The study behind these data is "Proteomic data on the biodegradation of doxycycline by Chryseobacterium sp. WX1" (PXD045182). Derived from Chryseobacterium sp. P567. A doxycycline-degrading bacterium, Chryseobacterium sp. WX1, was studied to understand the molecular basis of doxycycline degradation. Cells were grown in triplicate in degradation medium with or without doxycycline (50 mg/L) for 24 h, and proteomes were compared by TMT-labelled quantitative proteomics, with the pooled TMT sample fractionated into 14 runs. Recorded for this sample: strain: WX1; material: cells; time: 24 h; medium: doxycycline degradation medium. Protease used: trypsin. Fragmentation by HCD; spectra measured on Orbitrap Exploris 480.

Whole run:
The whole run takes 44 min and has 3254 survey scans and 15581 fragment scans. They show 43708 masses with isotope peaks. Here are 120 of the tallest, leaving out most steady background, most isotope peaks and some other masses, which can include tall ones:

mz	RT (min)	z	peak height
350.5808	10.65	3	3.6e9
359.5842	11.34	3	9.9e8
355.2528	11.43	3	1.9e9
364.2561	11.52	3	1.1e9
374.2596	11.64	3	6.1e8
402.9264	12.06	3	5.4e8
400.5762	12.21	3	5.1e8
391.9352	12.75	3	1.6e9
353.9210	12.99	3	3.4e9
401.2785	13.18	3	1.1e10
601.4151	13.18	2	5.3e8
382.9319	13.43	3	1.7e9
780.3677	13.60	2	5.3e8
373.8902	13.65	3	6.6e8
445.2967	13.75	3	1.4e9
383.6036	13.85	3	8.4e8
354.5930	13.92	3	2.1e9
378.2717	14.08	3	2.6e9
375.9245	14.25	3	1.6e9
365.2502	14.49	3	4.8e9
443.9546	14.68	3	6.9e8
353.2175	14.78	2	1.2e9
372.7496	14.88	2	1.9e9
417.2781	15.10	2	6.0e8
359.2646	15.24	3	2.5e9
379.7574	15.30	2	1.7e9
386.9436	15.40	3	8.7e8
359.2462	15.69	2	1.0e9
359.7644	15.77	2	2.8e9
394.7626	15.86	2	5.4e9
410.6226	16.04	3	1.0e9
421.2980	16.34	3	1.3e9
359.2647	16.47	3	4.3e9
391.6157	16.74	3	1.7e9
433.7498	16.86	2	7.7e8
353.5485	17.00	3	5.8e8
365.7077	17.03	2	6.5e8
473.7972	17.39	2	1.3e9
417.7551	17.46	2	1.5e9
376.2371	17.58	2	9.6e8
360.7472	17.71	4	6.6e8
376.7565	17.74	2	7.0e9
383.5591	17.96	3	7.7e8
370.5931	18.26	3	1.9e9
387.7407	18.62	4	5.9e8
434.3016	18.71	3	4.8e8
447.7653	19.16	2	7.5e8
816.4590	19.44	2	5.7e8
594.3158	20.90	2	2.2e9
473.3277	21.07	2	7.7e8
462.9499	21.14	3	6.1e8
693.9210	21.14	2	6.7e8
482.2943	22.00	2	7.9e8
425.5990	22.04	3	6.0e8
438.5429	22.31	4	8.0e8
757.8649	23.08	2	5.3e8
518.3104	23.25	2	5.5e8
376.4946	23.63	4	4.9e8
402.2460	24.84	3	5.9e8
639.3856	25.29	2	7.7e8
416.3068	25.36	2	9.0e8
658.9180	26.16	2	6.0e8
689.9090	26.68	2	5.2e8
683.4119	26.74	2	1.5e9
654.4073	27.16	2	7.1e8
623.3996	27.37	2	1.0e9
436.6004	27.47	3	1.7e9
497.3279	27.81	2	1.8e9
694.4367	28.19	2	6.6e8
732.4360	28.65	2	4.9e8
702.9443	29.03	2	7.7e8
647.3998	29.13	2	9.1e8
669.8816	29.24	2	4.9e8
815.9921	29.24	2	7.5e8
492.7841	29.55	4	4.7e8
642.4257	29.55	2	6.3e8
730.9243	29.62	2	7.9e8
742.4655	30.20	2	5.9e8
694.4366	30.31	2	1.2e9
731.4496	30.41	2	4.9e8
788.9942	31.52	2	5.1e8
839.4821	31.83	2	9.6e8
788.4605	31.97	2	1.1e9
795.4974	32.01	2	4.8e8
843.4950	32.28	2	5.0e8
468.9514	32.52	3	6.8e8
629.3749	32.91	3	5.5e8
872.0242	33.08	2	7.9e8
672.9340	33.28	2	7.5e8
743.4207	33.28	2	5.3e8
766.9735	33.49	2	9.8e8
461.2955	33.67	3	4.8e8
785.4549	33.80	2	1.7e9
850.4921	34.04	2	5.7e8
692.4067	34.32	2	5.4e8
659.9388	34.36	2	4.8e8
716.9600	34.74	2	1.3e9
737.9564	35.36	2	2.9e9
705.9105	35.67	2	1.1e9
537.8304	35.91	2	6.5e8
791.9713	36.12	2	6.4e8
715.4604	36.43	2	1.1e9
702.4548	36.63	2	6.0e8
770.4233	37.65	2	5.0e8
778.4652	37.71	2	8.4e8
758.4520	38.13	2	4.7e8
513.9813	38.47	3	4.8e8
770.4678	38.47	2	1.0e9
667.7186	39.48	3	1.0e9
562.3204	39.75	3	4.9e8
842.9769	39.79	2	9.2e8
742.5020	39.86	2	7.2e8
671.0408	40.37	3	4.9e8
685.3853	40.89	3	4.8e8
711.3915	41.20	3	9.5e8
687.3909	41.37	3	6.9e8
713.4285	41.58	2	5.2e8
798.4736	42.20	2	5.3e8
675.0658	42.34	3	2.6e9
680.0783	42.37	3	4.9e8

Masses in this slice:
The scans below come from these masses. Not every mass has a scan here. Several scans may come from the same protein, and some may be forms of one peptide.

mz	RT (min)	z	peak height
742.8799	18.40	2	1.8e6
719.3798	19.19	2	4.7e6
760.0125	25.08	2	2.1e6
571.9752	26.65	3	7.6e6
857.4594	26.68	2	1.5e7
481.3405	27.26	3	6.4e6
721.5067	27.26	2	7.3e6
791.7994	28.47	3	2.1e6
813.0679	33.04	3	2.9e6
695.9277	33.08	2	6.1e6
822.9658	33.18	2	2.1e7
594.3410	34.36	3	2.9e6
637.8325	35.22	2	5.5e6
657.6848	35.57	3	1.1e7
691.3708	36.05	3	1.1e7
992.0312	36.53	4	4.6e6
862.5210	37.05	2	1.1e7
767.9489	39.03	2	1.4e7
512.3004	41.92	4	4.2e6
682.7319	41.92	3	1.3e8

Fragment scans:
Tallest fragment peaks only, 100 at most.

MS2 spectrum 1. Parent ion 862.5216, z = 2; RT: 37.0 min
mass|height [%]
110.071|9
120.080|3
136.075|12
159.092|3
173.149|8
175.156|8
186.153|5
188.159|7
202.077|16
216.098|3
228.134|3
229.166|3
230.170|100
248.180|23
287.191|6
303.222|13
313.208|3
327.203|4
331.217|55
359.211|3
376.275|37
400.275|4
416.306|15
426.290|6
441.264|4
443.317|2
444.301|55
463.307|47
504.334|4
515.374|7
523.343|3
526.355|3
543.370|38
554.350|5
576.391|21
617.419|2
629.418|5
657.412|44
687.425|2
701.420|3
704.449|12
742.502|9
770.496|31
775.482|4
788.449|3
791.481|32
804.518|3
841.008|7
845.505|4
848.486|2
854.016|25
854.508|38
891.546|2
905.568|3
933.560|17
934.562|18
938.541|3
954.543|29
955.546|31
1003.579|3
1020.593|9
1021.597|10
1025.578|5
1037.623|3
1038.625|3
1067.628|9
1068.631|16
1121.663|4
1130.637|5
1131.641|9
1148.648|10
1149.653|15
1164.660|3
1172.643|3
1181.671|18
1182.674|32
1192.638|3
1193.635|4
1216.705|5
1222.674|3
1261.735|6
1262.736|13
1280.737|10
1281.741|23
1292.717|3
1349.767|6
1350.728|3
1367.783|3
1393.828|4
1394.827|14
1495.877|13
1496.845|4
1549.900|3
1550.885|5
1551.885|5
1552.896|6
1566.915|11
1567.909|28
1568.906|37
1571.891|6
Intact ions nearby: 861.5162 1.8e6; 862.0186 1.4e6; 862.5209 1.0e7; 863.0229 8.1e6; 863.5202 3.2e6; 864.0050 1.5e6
Match: (tmt)-TIVNLYSQISK(tmt) (almost certain, 99%)
Protein: Protein BatD (EU348_03840, A0A411DIY3, Chryseobacterium indologenes)
Matched peaks: 136.075 [Y immonium], 216.098 [int SQ], 228.134 [int NL], 230.170 [whole tag], 303.222 [a1], 327.203 [int IVN], 331.217 [b1], 376.275 [y1], 416.306 [a2], 426.290 [b2-H2O], 444.301 [b2], 463.307 [y2], 515.374 [a3], 543.370 [b3], 576.391 [y3], 629.418 [a4], 657.412 [b4], 687.425 [y4-NH3], 704.449 [y4], 742.502 [a5], 770.496 [b5], 791.481 [y5], 905.568 [a6], 933.560 [b6], 934.562 [b6 13C], 954.543 [y6], 955.546 [y6 13C], 1020.593 [b7], 1021.597 [b7 13C], 1067.628 [y7], 1130.637 [b8-H2O], 1148.648 [b8], 1181.671 [y8], 1261.735 [b9], 1262.736 [y9-H2O], 1280.737 [y9], 1393.828 [y10]

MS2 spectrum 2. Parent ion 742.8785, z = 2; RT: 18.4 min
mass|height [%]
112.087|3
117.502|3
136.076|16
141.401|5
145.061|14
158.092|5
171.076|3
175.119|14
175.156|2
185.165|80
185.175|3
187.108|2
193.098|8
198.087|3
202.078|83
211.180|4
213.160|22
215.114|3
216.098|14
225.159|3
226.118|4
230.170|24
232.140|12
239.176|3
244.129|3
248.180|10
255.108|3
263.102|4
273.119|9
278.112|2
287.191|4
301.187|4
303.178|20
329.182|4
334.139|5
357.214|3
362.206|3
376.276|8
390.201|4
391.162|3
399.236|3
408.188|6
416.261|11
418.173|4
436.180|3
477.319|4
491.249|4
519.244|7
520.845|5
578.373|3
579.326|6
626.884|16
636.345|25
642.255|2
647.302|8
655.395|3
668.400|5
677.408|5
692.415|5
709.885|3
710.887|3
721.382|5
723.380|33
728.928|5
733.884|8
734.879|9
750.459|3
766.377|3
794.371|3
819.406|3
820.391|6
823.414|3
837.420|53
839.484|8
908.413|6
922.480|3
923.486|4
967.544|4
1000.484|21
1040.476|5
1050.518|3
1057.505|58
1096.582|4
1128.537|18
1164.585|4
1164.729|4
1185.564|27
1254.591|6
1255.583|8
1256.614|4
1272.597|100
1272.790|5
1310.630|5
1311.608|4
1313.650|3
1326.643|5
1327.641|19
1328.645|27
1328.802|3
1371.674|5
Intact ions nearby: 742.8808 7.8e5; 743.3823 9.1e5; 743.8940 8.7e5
Match: LVSGAGYNSGYIAGR (almost certain, 99%)
Protein: Aldo/keto reductase (EG352_03795, A0AAD0YT68, Chryseobacterium indologenes)
Matched peaks: 112.087 [R-NH3 immonium], 136.076 [Y immonium], 145.061 [int SG], 158.092 [y1-NH3], 175.119 [y1], 185.165 [a2], 187.108 [int VS], 198.087 [int SGA-H2O], 213.160 [b2], 215.114 [y2-NH3], 216.098 [int SGA], 226.118 [int VSG-H2O], 232.140 [y2], 244.129 [int VSG], 273.119 [int SGAG], 278.112 [int YN], 303.178 [y3], 357.214 [b4], 399.236 [y4-NH3], 416.261 [y4], 579.326 [y5], 636.345 [y6], 723.380 [y7], 819.406 [y8-H2O], 820.391 [y8-NH3], 837.420 [y8], 1000.484 [y9], 1040.476 [y10-NH3], 1057.505 [y10], 1128.537 [y11], 1185.564 [y12], 1254.591 [y13-H2O], 1272.597 [y13], 1310.630 [b14], 1371.674 [y14]

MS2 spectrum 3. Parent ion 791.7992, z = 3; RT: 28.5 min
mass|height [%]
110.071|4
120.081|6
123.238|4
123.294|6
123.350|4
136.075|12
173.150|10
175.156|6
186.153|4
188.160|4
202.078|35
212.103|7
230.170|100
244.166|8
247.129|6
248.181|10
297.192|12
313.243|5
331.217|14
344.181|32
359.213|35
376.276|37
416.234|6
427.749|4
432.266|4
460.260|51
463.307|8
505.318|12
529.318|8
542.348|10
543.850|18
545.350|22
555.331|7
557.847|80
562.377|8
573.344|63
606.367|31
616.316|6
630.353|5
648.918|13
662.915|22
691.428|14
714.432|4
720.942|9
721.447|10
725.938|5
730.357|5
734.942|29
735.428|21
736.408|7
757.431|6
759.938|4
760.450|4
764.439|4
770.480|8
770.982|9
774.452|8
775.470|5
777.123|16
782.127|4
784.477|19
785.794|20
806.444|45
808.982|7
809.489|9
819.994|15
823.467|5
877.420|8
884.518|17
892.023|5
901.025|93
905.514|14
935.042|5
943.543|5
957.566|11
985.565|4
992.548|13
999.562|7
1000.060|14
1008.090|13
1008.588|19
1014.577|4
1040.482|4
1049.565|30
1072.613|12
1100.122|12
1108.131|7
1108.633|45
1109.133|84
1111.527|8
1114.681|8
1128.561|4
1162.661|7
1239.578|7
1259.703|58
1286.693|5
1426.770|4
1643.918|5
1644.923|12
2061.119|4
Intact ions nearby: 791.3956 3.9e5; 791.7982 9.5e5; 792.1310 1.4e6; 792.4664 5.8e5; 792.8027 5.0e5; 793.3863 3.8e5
Match: no confident match

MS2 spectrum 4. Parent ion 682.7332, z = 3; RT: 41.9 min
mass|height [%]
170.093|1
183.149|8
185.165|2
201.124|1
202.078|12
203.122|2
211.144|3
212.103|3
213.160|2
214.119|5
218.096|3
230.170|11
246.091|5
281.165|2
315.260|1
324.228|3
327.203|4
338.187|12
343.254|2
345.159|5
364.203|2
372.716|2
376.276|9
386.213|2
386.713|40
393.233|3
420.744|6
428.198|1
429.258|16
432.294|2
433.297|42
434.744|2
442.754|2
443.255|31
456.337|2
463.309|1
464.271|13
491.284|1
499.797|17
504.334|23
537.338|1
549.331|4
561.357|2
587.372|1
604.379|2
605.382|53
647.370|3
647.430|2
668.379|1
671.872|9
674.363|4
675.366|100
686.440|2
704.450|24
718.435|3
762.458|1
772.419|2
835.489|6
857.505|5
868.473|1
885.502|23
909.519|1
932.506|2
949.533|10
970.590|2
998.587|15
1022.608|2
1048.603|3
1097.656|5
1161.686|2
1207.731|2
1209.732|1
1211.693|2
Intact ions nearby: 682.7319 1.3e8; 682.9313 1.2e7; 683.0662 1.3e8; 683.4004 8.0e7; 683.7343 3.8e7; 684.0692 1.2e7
Match: (tmt)-YAPNPLLVNMVTAGK(tmt) (almost certain, 99%)
Protein: 3-hydroxybutyryl-CoA dehydrogenase (EU348_10325, A0A411DMF8, Chryseobacterium indologenes)
Matched peaks: 183.149 [int PL-CO], 185.165 [int LV-CO], 201.124 [int VT], 211.144 [int PL], 212.103 [int PN], 213.160 [int LV], 214.119 [int VN], 218.096 [int NM-CO], 230.170 [whole tag], 246.091 [int NM], 324.228 [int PLL], 327.203 [int LVN], 345.159 [int VNM], 376.276 [y1], 393.233 [b1], 433.297 [y2], 464.271 [b2], 504.334 [y3], 537.338 [int PLLVN], 587.372 [y4-H2O], 605.382 [y4], 647.370 [a4], 668.379 [int PLLVNM], 675.366 [b4], 686.440 [y5-H2O], 704.450 [y5], 772.419 [b5], 835.489 [y6], 857.505 [a6], 868.473 [b6-NH3], 885.502 [b6], 932.506 [y7-NH3], 949.533 [y7], 970.590 [a7], 998.587 [b7], 1048.603 [y8], 1097.656 [b8], 1161.686 [y9], 1211.693 [b9]

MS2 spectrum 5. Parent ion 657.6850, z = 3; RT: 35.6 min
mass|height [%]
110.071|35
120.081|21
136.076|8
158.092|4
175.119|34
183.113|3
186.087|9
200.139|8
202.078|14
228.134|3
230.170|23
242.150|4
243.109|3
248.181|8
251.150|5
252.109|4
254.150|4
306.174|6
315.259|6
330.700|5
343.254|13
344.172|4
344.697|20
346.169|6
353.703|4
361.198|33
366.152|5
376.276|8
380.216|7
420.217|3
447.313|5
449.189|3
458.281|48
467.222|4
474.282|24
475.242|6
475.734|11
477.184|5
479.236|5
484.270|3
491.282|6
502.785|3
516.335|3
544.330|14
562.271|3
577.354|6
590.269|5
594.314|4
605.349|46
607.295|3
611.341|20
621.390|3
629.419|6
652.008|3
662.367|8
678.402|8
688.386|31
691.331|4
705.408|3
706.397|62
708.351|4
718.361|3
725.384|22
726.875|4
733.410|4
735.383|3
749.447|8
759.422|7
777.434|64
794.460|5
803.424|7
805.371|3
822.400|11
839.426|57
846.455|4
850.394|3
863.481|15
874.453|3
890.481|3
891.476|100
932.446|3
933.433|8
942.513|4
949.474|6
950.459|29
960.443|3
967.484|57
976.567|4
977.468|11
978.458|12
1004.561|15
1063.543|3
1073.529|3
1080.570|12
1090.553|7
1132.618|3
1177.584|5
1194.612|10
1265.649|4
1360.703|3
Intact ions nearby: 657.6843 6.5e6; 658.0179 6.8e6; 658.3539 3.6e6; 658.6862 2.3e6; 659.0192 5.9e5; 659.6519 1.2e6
Match: (tmt)-LDFTANIQNNHLWR (almost certain, 99%)
Protein: Uncharacterized protein (EU348_12320, A0A411DU33, Chryseobacterium indologenes)
Matched peaks: 110.071 [H immonium], 120.081 [F immonium], 158.092 [y1-NH3], 175.119 [y1], 186.087 [int AN], 200.139 [int NI-CO], 228.134 [int NI], 230.170 [whole tag], 242.150 [int IQ], 243.109 [int QN], 251.150 [int HL], 252.109 [int NH], 306.174 [y4++], 315.259 [a1], 343.254 [b1], 344.172 [y2-NH3], 361.198 [y2], 366.152 [int NNH], 420.217 [y6++], 458.281 [b2], 474.282 [y3], 475.734 [y7-NH3++], 479.236 [int NNHL], 577.354 [a3], 594.314 [y4-NH3], 605.349 [b3], 611.341 [y4], 652.008 [precursor-NH3+++], 678.402 [a4], 688.386 [b4-H2O], 706.397 [b4], 708.351 [y5-NH3], 725.384 [y5], 759.422 [b5-H2O], 777.434 [b5], 822.400 [y6-NH3], 839.426 [y6], 863.481 [a6], 874.453 [b6-NH3], 891.476 [b6], 950.459 [y7-NH3], 967.484 [y7], 976.567 [a7], 1004.561 [b7], 1063.543 [y8-NH3], 1080.570 [y8], 1132.618 [b8], 1177.584 [y9-NH3], 1194.612 [y9], 1265.649 [y10], 1360.703 [b10]

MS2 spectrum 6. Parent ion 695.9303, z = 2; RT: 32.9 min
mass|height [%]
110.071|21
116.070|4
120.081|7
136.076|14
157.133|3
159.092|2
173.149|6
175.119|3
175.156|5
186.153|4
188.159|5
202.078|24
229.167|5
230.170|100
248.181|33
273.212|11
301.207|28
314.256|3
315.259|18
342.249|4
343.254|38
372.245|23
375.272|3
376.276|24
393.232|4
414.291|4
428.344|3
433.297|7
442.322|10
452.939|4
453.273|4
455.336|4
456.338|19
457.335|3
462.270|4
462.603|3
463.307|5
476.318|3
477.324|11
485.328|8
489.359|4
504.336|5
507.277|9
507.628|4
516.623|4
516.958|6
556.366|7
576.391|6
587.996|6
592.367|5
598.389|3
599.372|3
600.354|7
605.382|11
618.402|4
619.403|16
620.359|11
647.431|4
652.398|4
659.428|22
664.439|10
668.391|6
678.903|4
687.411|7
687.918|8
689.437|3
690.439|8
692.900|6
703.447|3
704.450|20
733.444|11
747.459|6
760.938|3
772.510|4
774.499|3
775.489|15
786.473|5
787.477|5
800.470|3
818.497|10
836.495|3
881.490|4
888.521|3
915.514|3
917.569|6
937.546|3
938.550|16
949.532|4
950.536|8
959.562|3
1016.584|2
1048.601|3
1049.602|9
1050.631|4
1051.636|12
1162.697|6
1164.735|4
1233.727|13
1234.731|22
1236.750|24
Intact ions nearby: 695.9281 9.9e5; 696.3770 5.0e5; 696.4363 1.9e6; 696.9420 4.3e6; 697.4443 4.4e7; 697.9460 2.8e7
Relative to scan 4, this peptide measures about 655.33 Da lighter. The peaks in common include scan 4's y1, y2, y3, y4, y5, y7 and y8. Shifted by that mass: scan 4's b7 to 343.254 (b1 here), b8 to 442.322 (b2 here), b9 to 556.366 (b3 here).
Match: (tmt)-LVNMVTAGK(tmt) (almost certain, 99%)
Protein: 3-hydroxybutyryl-CoA dehydrogenase (EU348_10325, A0A411DMF8, Chryseobacterium indologenes)
Matched peaks: 230.170 [whole tag], 315.259 [a1], 343.254 [b1], 376.276 [y1], 433.297 [y2], 442.322 [b2], 504.336 [y3], 556.366 [b3], 605.382 [y4], 687.411 [b4], 704.450 [y5], 786.473 [b5], 949.532 [y7], 1048.601 [y8]

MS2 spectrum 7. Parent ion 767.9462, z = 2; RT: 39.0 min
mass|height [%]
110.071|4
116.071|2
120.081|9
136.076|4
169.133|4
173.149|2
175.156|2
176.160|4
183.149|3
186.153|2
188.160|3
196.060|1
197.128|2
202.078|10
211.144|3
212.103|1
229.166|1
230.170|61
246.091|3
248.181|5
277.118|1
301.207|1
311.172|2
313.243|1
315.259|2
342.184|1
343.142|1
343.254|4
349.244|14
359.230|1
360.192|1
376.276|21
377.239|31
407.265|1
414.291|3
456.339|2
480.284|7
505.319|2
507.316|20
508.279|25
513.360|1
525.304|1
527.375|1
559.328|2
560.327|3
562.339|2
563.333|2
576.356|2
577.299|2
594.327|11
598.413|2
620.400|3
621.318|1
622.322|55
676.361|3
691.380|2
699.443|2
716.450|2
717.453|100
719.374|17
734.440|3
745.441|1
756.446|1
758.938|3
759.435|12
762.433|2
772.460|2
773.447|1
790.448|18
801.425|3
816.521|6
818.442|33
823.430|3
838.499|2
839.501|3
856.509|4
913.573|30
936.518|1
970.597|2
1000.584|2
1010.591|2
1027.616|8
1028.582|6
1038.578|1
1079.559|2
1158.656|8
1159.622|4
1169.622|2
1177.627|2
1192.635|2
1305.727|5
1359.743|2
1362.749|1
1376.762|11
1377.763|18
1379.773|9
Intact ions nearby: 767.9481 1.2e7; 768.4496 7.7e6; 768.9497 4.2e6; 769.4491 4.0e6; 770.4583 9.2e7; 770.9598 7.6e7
Match: (tmt)-FMNPVPIMK(tmt) (almost certain, 99%)
Protein: 3-hydroxybutyryl-CoA dehydrogenase (EU348_10325, A0A411DMF8, Chryseobacterium indologenes)
Matched peaks: 120.081 [F immonium], 169.133 [int PV-CO], 183.149 [int PI-CO], 197.128 [int PV], 211.144 [int PI], 212.103 [int NP], 230.170 [whole tag], 246.091 [int MN], 311.172 [int NPV], 342.184 [int PIM], 343.142 [int MNP], 349.244 [a1], 359.230 [y4++], 376.276 [y1], 377.239 [b1], 407.265 [int PVPI], 480.284 [a2], 507.316 [y2], 508.279 [b2], 594.327 [a3], 620.400 [y3], 622.322 [b3], 691.380 [a4], 699.443 [y4-H2O], 717.453 [y4], 719.374 [b4], 758.938 [precursor-H2O++], 759.435 [precursor-NH3++], 790.448 [a5], 816.521 [y5], 818.442 [b5], 913.573 [y6], 1000.584 [a7], 1010.591 [y7-NH3], 1027.616 [y7], 1028.582 [b7], 1158.656 [y8], 1159.622 [b8]

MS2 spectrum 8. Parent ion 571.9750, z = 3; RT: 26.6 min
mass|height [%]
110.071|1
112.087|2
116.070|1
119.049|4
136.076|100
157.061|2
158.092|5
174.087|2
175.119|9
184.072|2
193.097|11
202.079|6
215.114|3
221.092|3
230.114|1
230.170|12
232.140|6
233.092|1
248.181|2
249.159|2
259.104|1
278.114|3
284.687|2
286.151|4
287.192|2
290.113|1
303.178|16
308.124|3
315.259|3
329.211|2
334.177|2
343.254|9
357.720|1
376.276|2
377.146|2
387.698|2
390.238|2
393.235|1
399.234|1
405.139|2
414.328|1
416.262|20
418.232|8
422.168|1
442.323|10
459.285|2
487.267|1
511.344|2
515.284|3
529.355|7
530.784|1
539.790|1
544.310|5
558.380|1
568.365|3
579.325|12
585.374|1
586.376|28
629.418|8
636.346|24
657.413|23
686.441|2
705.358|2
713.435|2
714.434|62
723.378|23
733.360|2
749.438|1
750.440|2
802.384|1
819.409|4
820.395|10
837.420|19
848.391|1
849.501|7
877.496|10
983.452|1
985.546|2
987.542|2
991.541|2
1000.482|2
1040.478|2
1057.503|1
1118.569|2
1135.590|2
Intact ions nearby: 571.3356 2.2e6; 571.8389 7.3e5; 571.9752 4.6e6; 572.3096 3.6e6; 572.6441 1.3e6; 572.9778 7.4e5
Compared with scan 2, this peptide measures about 229.16 Da heavier. The peaks in common include that scan's y3, y4, y5, y6, y7, y8, y9 and y10. Shifted by that mass: scan 2's b2 to 442.323, b4 to 586.376.
Match: (tmt)-LVSGAGYNSGYIAGR (almost certain, 99%)
Protein: Aldo/keto reductase (EG352_03795, A0AAD0YT68, Chryseobacterium indologenes)
Matched peaks: 112.087 [R-NH3 immonium], 136.076 [Y immonium], 158.092 [y1-NH3], 175.119 [y1], 193.097 [int GY-CO], 215.114 [y2-NH3], 221.092 [int GY], 230.170 [whole tag], 232.140 [y2], 259.104 [int NSG], 278.114 [int YN], 286.151 [y3-NH3], 290.113 [int SGY-H2O], 303.178 [y3], 308.124 [int SGY], 315.259 [a1], 334.177 [int GYI], 343.254 [b1], 399.234 [y4-NH3], 414.328 [a2], 416.262 [y4], 422.168 [int GYNS], 442.323 [b2], 511.344 [b3-H2O], 529.355 [b3], 558.380 [a4], 568.365 [b4-H2O], 579.325 [y5], 586.376 [b4], 629.418 [a5], 636.346 [y6], 657.413 [b5], 686.441 [a6], 714.434 [b6], 723.378 [y7], 819.409 [y8-H2O], 820.395 [y8-NH3], 837.420 [y8], 849.501 [a7], 877.496 [b7], 983.452 [y9-NH3], 991.541 [b8], 1000.482 [y9], 1040.478 [y10-NH3], 1057.503 [y10], 1118.569 [b10-NH3], 1135.590 [b10]

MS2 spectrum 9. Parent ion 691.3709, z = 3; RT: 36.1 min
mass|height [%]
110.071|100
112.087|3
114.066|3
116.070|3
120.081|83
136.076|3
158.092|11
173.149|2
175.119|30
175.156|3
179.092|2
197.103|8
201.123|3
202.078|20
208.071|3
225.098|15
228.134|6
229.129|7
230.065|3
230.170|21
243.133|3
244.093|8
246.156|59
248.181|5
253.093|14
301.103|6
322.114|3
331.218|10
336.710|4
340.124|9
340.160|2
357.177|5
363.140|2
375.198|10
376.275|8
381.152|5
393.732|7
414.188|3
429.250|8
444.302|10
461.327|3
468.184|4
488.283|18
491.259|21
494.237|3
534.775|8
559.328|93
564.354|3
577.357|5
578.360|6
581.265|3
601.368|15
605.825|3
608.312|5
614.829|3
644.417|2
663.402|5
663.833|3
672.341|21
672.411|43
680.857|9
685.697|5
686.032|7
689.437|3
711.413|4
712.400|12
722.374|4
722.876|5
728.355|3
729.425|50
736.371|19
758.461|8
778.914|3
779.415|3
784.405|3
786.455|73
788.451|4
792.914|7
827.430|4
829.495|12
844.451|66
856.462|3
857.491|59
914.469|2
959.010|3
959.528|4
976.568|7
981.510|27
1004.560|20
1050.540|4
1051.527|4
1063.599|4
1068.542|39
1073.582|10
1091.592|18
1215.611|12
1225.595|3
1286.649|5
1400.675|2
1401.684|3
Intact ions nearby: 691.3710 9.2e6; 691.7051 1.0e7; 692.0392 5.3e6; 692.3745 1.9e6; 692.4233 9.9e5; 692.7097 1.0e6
Match: (tmt)-TLDLNAFSHDQILEAR (almost certain, 99%)
Protein: Protein BatD (EU348_03840, A0A411DIY3, Chryseobacterium indologenes)
Matched peaks: 110.071 [H immonium], 112.087 [R-NH3 immonium], 120.081 [F immonium], 158.092 [y1-NH3], 175.119 [y1], 197.103 [int SH-CO], 225.098 [int SH], 228.134 [int LN], 229.129 [y2-NH3], 230.170 [whole tag], 243.133 [int LE], 244.093 [int DQ], 246.156 [y2], 253.093 [int HD], 322.114 [int SHD-H2O], 331.218 [b1], 340.124 [int SHD], 357.177 [int DQI], 375.198 [y3], 381.152 [int HDQ], 444.302 [b2], 468.184 [int SHDQ], 488.283 [y4], 491.259 [y8++], 494.237 [int HDQI], 534.775 [y9++], 559.328 [b3], 601.368 [y5], 605.825 [b9-H2O++], 608.312 [y10++], 614.829 [b9++], 644.417 [a4], 663.833 [b10-NH3++], 672.341 [b10++], 672.411 [b4], 685.697 [precursor-NH3+++], 686.032 [precursor-NH3+++ 13C], 711.413 [y6-H2O], 712.400 [y6-NH3], 729.425 [y6], 736.371 [b11++], 758.461 [a5], 784.405 [b12-NH3++], 786.455 [b5], 792.914 [b12++], 827.430 [y7-NH3], 829.495 [a6], 844.451 [y7], 857.491 [b6], 976.568 [a7], 981.510 [y8], 1004.560 [b7], 1050.540 [y9-H2O], 1063.599 [a8], 1068.542 [y9], 1073.582 [b8-H2O], 1091.592 [b8], 1215.611 [y10], 1286.649 [y11]

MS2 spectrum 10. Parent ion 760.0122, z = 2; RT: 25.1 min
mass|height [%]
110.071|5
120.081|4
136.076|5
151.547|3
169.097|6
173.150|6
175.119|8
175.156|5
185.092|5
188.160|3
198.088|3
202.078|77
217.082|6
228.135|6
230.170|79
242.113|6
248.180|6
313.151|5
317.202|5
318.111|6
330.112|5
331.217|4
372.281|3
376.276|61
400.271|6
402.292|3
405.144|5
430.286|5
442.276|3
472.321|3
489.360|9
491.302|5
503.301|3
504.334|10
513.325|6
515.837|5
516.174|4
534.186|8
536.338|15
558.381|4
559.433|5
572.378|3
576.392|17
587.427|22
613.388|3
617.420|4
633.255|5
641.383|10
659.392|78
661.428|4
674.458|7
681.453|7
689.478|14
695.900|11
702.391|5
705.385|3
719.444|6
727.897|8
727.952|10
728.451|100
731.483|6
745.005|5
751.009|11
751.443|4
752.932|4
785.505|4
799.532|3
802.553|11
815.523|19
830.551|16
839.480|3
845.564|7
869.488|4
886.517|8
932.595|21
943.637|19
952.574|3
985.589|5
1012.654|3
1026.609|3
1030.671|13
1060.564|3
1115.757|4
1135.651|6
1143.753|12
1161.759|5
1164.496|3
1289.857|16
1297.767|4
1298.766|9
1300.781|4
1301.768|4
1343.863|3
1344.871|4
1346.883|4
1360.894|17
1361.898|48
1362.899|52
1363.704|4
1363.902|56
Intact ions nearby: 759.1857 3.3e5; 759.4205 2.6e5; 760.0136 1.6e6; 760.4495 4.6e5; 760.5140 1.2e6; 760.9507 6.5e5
Match: (tmt)-K(tmt)SGVISIK(tmt) (almost certain, 99%)
Protein: Protein BatD (EU348_03840, A0A411DIY3, Chryseobacterium indologenes)
Matched peaks: 230.170 [whole tag], 376.276 [y1], 472.321 [b5++], 489.360 [y2], 515.837 [b6++], 558.381 [y3-H2O], 559.433 [a1], 572.378 [b7++], 576.392 [y3], 587.427 [b1], 674.458 [b2], 689.478 [y4], 731.483 [b3], 751.009 [precursor-H2O++], 802.553 [a4], 830.551 [b4], 845.564 [y6], 932.595 [y7], 943.637 [b5], 1012.654 [b6-H2O], 1030.671 [b6], 1115.757 [a7], 1143.753 [b7]

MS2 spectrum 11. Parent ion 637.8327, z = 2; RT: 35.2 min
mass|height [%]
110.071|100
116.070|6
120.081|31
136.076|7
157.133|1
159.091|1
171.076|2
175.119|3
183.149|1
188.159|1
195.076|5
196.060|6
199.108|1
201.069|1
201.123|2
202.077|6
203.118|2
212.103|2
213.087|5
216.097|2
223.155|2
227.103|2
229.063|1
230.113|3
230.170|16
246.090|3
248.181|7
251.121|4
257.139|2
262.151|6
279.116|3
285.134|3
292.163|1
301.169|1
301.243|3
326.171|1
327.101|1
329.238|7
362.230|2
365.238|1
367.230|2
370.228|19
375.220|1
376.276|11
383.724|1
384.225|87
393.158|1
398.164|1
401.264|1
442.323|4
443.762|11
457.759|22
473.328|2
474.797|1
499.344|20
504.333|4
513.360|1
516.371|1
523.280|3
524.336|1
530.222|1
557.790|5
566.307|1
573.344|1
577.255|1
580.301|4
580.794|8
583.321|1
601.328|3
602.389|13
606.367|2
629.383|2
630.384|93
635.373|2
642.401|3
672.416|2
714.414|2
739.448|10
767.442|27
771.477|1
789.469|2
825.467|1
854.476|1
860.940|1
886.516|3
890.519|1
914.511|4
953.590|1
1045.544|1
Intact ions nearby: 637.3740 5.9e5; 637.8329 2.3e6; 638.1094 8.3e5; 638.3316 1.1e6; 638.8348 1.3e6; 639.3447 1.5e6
Match: (tmt)-VIGMHFMNP (almost certain, 99%)
Protein: 3-hydroxybutyryl-CoA dehydrogenase (EU348_10325, A0A411DMF8, Chryseobacterium indologenes)
Matched peaks: 110.071 [H immonium], 116.070 [y1], 120.081 [F immonium], 212.103 [y2-H2O], 213.087 [y2-NH3], 230.113 [y2], 230.170 [whole tag], 246.090 [int MN], 251.121 [int FM-CO], 257.139 [int HF-CO], 279.116 [int FM], 285.134 [int HF], 301.243 [a1], 329.238 [b1], 375.220 [b5-H2O++], 384.225 [b5++], 393.158 [int FMN], 442.323 [b2], 457.759 [b6++], 499.344 [b3], 523.280 [b7++], 530.222 [int HFMN], 580.301 [b8++], 602.389 [a4], 630.384 [b4], 739.448 [a5], 767.442 [b5], 886.516 [a6], 914.511 [b6], 1045.544 [b7]

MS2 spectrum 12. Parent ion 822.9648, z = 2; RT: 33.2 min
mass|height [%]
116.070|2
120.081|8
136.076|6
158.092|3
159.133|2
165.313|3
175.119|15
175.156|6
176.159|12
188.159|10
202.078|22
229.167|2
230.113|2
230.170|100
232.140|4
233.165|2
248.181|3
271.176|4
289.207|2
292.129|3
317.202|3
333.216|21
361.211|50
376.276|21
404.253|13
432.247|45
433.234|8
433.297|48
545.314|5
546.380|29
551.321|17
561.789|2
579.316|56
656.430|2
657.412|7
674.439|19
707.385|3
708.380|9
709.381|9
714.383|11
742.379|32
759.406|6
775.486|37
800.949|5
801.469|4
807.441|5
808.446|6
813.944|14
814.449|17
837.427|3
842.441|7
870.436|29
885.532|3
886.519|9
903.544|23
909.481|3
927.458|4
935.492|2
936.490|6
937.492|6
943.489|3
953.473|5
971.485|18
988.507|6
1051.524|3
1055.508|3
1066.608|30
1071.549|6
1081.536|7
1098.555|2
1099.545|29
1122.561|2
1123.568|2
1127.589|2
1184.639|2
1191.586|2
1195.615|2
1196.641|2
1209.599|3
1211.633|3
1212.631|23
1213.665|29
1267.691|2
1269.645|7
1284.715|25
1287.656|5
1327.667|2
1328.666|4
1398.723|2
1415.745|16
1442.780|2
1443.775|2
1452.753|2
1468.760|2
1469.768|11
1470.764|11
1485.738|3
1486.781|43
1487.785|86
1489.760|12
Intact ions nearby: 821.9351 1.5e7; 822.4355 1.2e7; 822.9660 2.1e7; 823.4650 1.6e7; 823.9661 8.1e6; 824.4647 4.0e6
Match: (tmt)-MAFYQTQLGK(tmt) (almost certain, 99%)
Protein: Threonylcarbamoyladenosine tRNA methylthiotransferase MtaB (mtaB, A0AAD1DXD4, Chryseobacterium indologenes)
Matched peaks: 120.081 [F immonium], 136.076 [Y immonium], 230.113 [int QT], 230.170 [whole tag], 292.129 [int YQ], 333.216 [a1], 361.211 [b1], 376.276 [y1], 404.253 [a2], 432.247 [b2], 433.297 [y2], 546.380 [y3], 551.321 [a3], 579.316 [b3], 656.430 [y4-H2O], 657.412 [y4-NH3], 674.439 [y4], 714.383 [a4], 742.379 [b4], 775.486 [y5], 814.449 [precursor-NH3++], 842.441 [a5], 870.436 [b5], 885.532 [y6-H2O], 886.519 [y6-NH3], 903.544 [y6], 943.489 [a6], 953.473 [b6-H2O], 971.485 [b6], 1066.608 [y7], 1071.549 [a7], 1081.536 [b7-H2O], 1099.545 [b7], 1184.639 [a8], 1196.641 [y8-NH3], 1212.631 [b8], 1267.691 [y9-NH3], 1269.645 [b9], 1284.715 [y9]

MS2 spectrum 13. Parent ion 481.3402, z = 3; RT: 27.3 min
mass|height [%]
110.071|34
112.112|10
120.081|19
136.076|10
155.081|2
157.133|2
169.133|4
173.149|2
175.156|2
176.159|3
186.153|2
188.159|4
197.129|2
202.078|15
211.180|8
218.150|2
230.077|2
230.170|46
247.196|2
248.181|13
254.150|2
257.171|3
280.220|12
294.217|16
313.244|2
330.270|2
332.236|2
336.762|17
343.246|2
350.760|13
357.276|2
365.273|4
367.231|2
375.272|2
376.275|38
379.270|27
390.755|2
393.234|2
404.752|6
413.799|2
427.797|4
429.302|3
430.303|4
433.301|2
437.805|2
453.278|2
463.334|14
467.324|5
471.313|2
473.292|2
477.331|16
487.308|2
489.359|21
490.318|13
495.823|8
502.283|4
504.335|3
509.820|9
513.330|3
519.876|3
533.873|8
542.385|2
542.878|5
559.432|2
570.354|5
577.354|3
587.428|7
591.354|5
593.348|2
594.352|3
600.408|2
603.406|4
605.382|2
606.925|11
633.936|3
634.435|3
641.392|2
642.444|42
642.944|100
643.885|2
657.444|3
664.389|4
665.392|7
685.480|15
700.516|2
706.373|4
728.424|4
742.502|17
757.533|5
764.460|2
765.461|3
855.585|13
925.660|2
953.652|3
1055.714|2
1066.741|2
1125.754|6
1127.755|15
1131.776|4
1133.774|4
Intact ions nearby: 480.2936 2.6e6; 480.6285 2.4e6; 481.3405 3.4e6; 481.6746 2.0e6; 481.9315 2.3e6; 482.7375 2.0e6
Match: (tmt)-K(tmt)LGPVLK(tmt) (highly likely, 95%)
Protein: NADH-quinone oxidoreductase subunit B (nuoB, A0A0N0ZV60, Chryseobacterium indologenes)
Matched peaks: 230.170 [whole tag], 254.150 [int GPV], 294.217 [b1++], 343.246 [y4++], 350.760 [b2++], 376.275 [y1], 379.270 [b3++], 427.797 [b4++], 477.331 [b5++], 489.359 [y2], 533.873 [b6++], 559.432 [a1], 587.428 [b1], 685.480 [y4], 700.516 [b2], 742.502 [y5], 757.533 [b3], 855.585 [y6], 925.660 [a5], 953.652 [b5], 1066.741 [b6]

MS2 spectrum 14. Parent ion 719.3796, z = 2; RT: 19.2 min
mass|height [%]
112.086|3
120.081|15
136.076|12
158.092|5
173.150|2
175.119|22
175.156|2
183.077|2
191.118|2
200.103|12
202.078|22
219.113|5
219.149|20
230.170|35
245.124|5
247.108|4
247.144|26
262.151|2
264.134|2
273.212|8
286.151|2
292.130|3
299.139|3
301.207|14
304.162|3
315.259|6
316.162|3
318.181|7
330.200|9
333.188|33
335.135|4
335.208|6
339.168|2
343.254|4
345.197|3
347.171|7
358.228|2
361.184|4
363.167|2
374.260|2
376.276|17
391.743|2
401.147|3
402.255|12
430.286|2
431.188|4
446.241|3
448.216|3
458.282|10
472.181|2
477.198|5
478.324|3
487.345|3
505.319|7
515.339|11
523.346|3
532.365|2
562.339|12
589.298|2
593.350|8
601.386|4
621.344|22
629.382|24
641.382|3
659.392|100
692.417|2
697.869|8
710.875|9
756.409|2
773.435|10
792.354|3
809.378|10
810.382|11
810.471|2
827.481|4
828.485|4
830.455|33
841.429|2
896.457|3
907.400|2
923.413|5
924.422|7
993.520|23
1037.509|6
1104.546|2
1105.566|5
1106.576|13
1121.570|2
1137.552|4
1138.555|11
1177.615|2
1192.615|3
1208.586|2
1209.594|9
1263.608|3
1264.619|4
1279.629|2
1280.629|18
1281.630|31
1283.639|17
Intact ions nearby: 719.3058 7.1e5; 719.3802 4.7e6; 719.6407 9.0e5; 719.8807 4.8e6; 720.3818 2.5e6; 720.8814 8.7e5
Match: (tmt)-ATLNPTYDASR (almost certain, 99%)
Protein: NADH-quinone oxidoreductase subunit B (nuoB, A0A0N0ZV60, Chryseobacterium indologenes)
Matched peaks: 112.086 [R-NH3 immonium], 136.076 [Y immonium], 158.092 [y1-NH3], 175.119 [y1], 230.170 [whole tag], 245.124 [y2-NH3], 262.151 [y2], 273.212 [a1], 301.207 [b1], 316.162 [y3-NH3], 333.188 [y3], 374.260 [a2], 402.255 [b2], 431.188 [y4-NH3], 448.216 [y4], 477.198 [int PTYD], 487.345 [a3], 515.339 [b3], 601.386 [a4], 629.382 [b4], 792.354 [y7-NH3], 809.378 [y7], 827.481 [b6], 828.485 [b6 13C], 923.413 [y8], 1105.566 [b8], 1137.552 [y10]

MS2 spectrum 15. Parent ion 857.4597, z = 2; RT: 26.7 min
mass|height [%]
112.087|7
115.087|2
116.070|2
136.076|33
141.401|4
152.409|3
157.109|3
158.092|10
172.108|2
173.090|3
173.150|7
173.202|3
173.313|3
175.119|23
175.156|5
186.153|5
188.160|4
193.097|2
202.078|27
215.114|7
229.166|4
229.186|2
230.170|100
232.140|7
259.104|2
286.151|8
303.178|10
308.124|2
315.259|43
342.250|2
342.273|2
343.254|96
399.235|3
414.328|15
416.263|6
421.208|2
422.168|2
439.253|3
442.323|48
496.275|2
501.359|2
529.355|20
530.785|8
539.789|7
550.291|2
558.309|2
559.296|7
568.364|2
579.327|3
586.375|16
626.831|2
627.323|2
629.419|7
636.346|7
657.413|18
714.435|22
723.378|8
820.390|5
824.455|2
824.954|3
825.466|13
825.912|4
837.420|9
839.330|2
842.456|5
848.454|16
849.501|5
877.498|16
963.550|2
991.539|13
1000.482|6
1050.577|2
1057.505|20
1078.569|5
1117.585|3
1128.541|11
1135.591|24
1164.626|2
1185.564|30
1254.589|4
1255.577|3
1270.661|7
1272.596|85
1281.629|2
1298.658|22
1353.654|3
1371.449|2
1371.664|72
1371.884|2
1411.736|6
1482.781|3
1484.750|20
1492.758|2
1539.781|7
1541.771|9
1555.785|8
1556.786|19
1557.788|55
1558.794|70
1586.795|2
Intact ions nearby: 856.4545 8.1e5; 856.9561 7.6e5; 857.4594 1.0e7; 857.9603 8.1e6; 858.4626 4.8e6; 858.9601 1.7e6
Same neutral mass as scan 8, at another charge and at about the same time. Shared peaks include scan 8's y3, y4, y5, y6, y7, y8, y9 and y10.
Match: (tmt)-LVSGAGYNSGYIAGR (almost certain, 99%)
Protein: Aldo/keto reductase (EG352_03795, A0AAD0YT68, Chryseobacterium indologenes)
Matched peaks: 112.087 [R-NH3 immonium], 136.076 [Y immonium], 157.109 [y1-H2O], 158.092 [y1-NH3], 175.119 [y1], 215.114 [y2-NH3], 230.170 [whole tag], 232.140 [y2], 259.104 [int NSG], 286.151 [y3-NH3], 303.178 [y3], 308.124 [int SGY], 315.259 [a1], 343.254 [b1], 399.235 [y4-NH3], 414.328 [a2], 416.263 [y4], 421.208 [int SGYI], 422.168 [int GYNS], 442.323 [b2], 501.359 [a3], 529.355 [b3], 568.364 [b4-H2O], 579.327 [y5], 586.375 [b4], 629.419 [a5], 636.346 [y6], 657.413 [b5], 714.435 [b6], 723.378 [y7], 820.390 [y8-NH3], 837.420 [y8], 848.454 [precursor-H2O++], 849.501 [a7], 877.498 [b7], 963.550 [a8], 991.539 [b8], 1000.482 [y9], 1050.577 [a9], 1057.505 [y10], 1078.569 [b9], 1117.585 [b10-H2O], 1128.541 [y11], 1135.591 [b10], 1185.564 [y12], 1254.589 [y13-H2O], 1255.577 [y13-NH3], 1270.661 [a11], 1272.596 [y13], 1281.629 [b11-NH3], 1298.658 [b11], 1353.654 [y14-H2O], 1371.664 [y14], 1411.736 [b12], 1482.781 [b13]

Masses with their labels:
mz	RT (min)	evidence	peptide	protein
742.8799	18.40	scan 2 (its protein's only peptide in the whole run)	LVSGAGYNSGYIAGR	Aldo/keto reductase (A0AAD0YT68) (rests on one peptide)
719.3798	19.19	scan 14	(tmt)-ATLNPTYDASR	nuoB
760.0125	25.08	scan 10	(tmt)-K(tmt)SGVISIK(tmt)	Protein BatD (A0A411DIY3)
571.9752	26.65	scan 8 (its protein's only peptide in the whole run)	(tmt)-LVSGAGYNSGYIAGR	Aldo/keto reductase (A0AAD0YT68) (rests on one peptide)
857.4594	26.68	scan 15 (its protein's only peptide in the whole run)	(tmt)-LVSGAGYNSGYIAGR	Aldo/keto reductase (A0AAD0YT68) (rests on one peptide)
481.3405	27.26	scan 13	(tmt)-K(tmt)LGPVLK(tmt)	nuoB
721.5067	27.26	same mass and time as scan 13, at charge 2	(tmt)-K(tmt)LGPVLK(tmt)	nuoB
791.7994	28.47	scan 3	unlabelled	-
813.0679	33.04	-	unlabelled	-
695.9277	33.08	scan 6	(tmt)-LVNMVTAGK(tmt)	3-hydroxybutyryl-CoA dehydrogenase (A0A411DMF8)
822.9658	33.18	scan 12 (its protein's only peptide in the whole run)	(tmt)-MAFYQTQLGK(tmt)	mtaB (rests on one peptide)
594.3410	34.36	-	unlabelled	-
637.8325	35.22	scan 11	(tmt)-VIGMHFMNP	3-hydroxybutyryl-CoA dehydrogenase (A0A411DMF8)
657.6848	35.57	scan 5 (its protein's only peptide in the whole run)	(tmt)-LDFTANIQNNHLWR	Uncharacterized protein (A0A411DU33) (rests on one peptide)
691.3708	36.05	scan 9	(tmt)-TLDLNAFSHDQILEAR	Protein BatD (A0A411DIY3)
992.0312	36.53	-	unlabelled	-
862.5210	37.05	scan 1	(tmt)-TIVNLYSQISK(tmt)	Protein BatD (A0A411DIY3)
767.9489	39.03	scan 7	(tmt)-FMNPVPIMK(tmt)	3-hydroxybutyryl-CoA dehydrogenase (A0A411DMF8)
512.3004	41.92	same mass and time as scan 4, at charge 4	(tmt)-YAPNPLLVNMVTAGK(tmt)	3-hydroxybutyryl-CoA dehydrogenase (A0A411DMF8)
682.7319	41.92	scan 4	(tmt)-YAPNPLLVNMVTAGK(tmt)	3-hydroxybutyryl-CoA dehydrogenase (A0A411DMF8)

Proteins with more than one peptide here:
- Scans 1, 9 and 10: 3 peptides of Protein BatD (EU348_03840, A0A411DIY3, Chryseobacterium indologenes). These scans cover residues 347-354, 375-390 and 569-579 of its 579 residues.
- Scans 4, 6, 7 and 11: 4 peptides of 3-hydroxybutyryl-CoA dehydrogenase (EU348_10325, A0A411DMF8, Chryseobacterium indologenes). These scans cover residues 136-149 and 256-270 of its 299 residues.
- Scans 13 and 14: 2 peptides of NADH-quinone oxidoreductase subunit B (nuoB, A0A0N0ZV60, Chryseobacterium indologenes). These scans cover residues 56-66 and 91-97 of its 186 residues.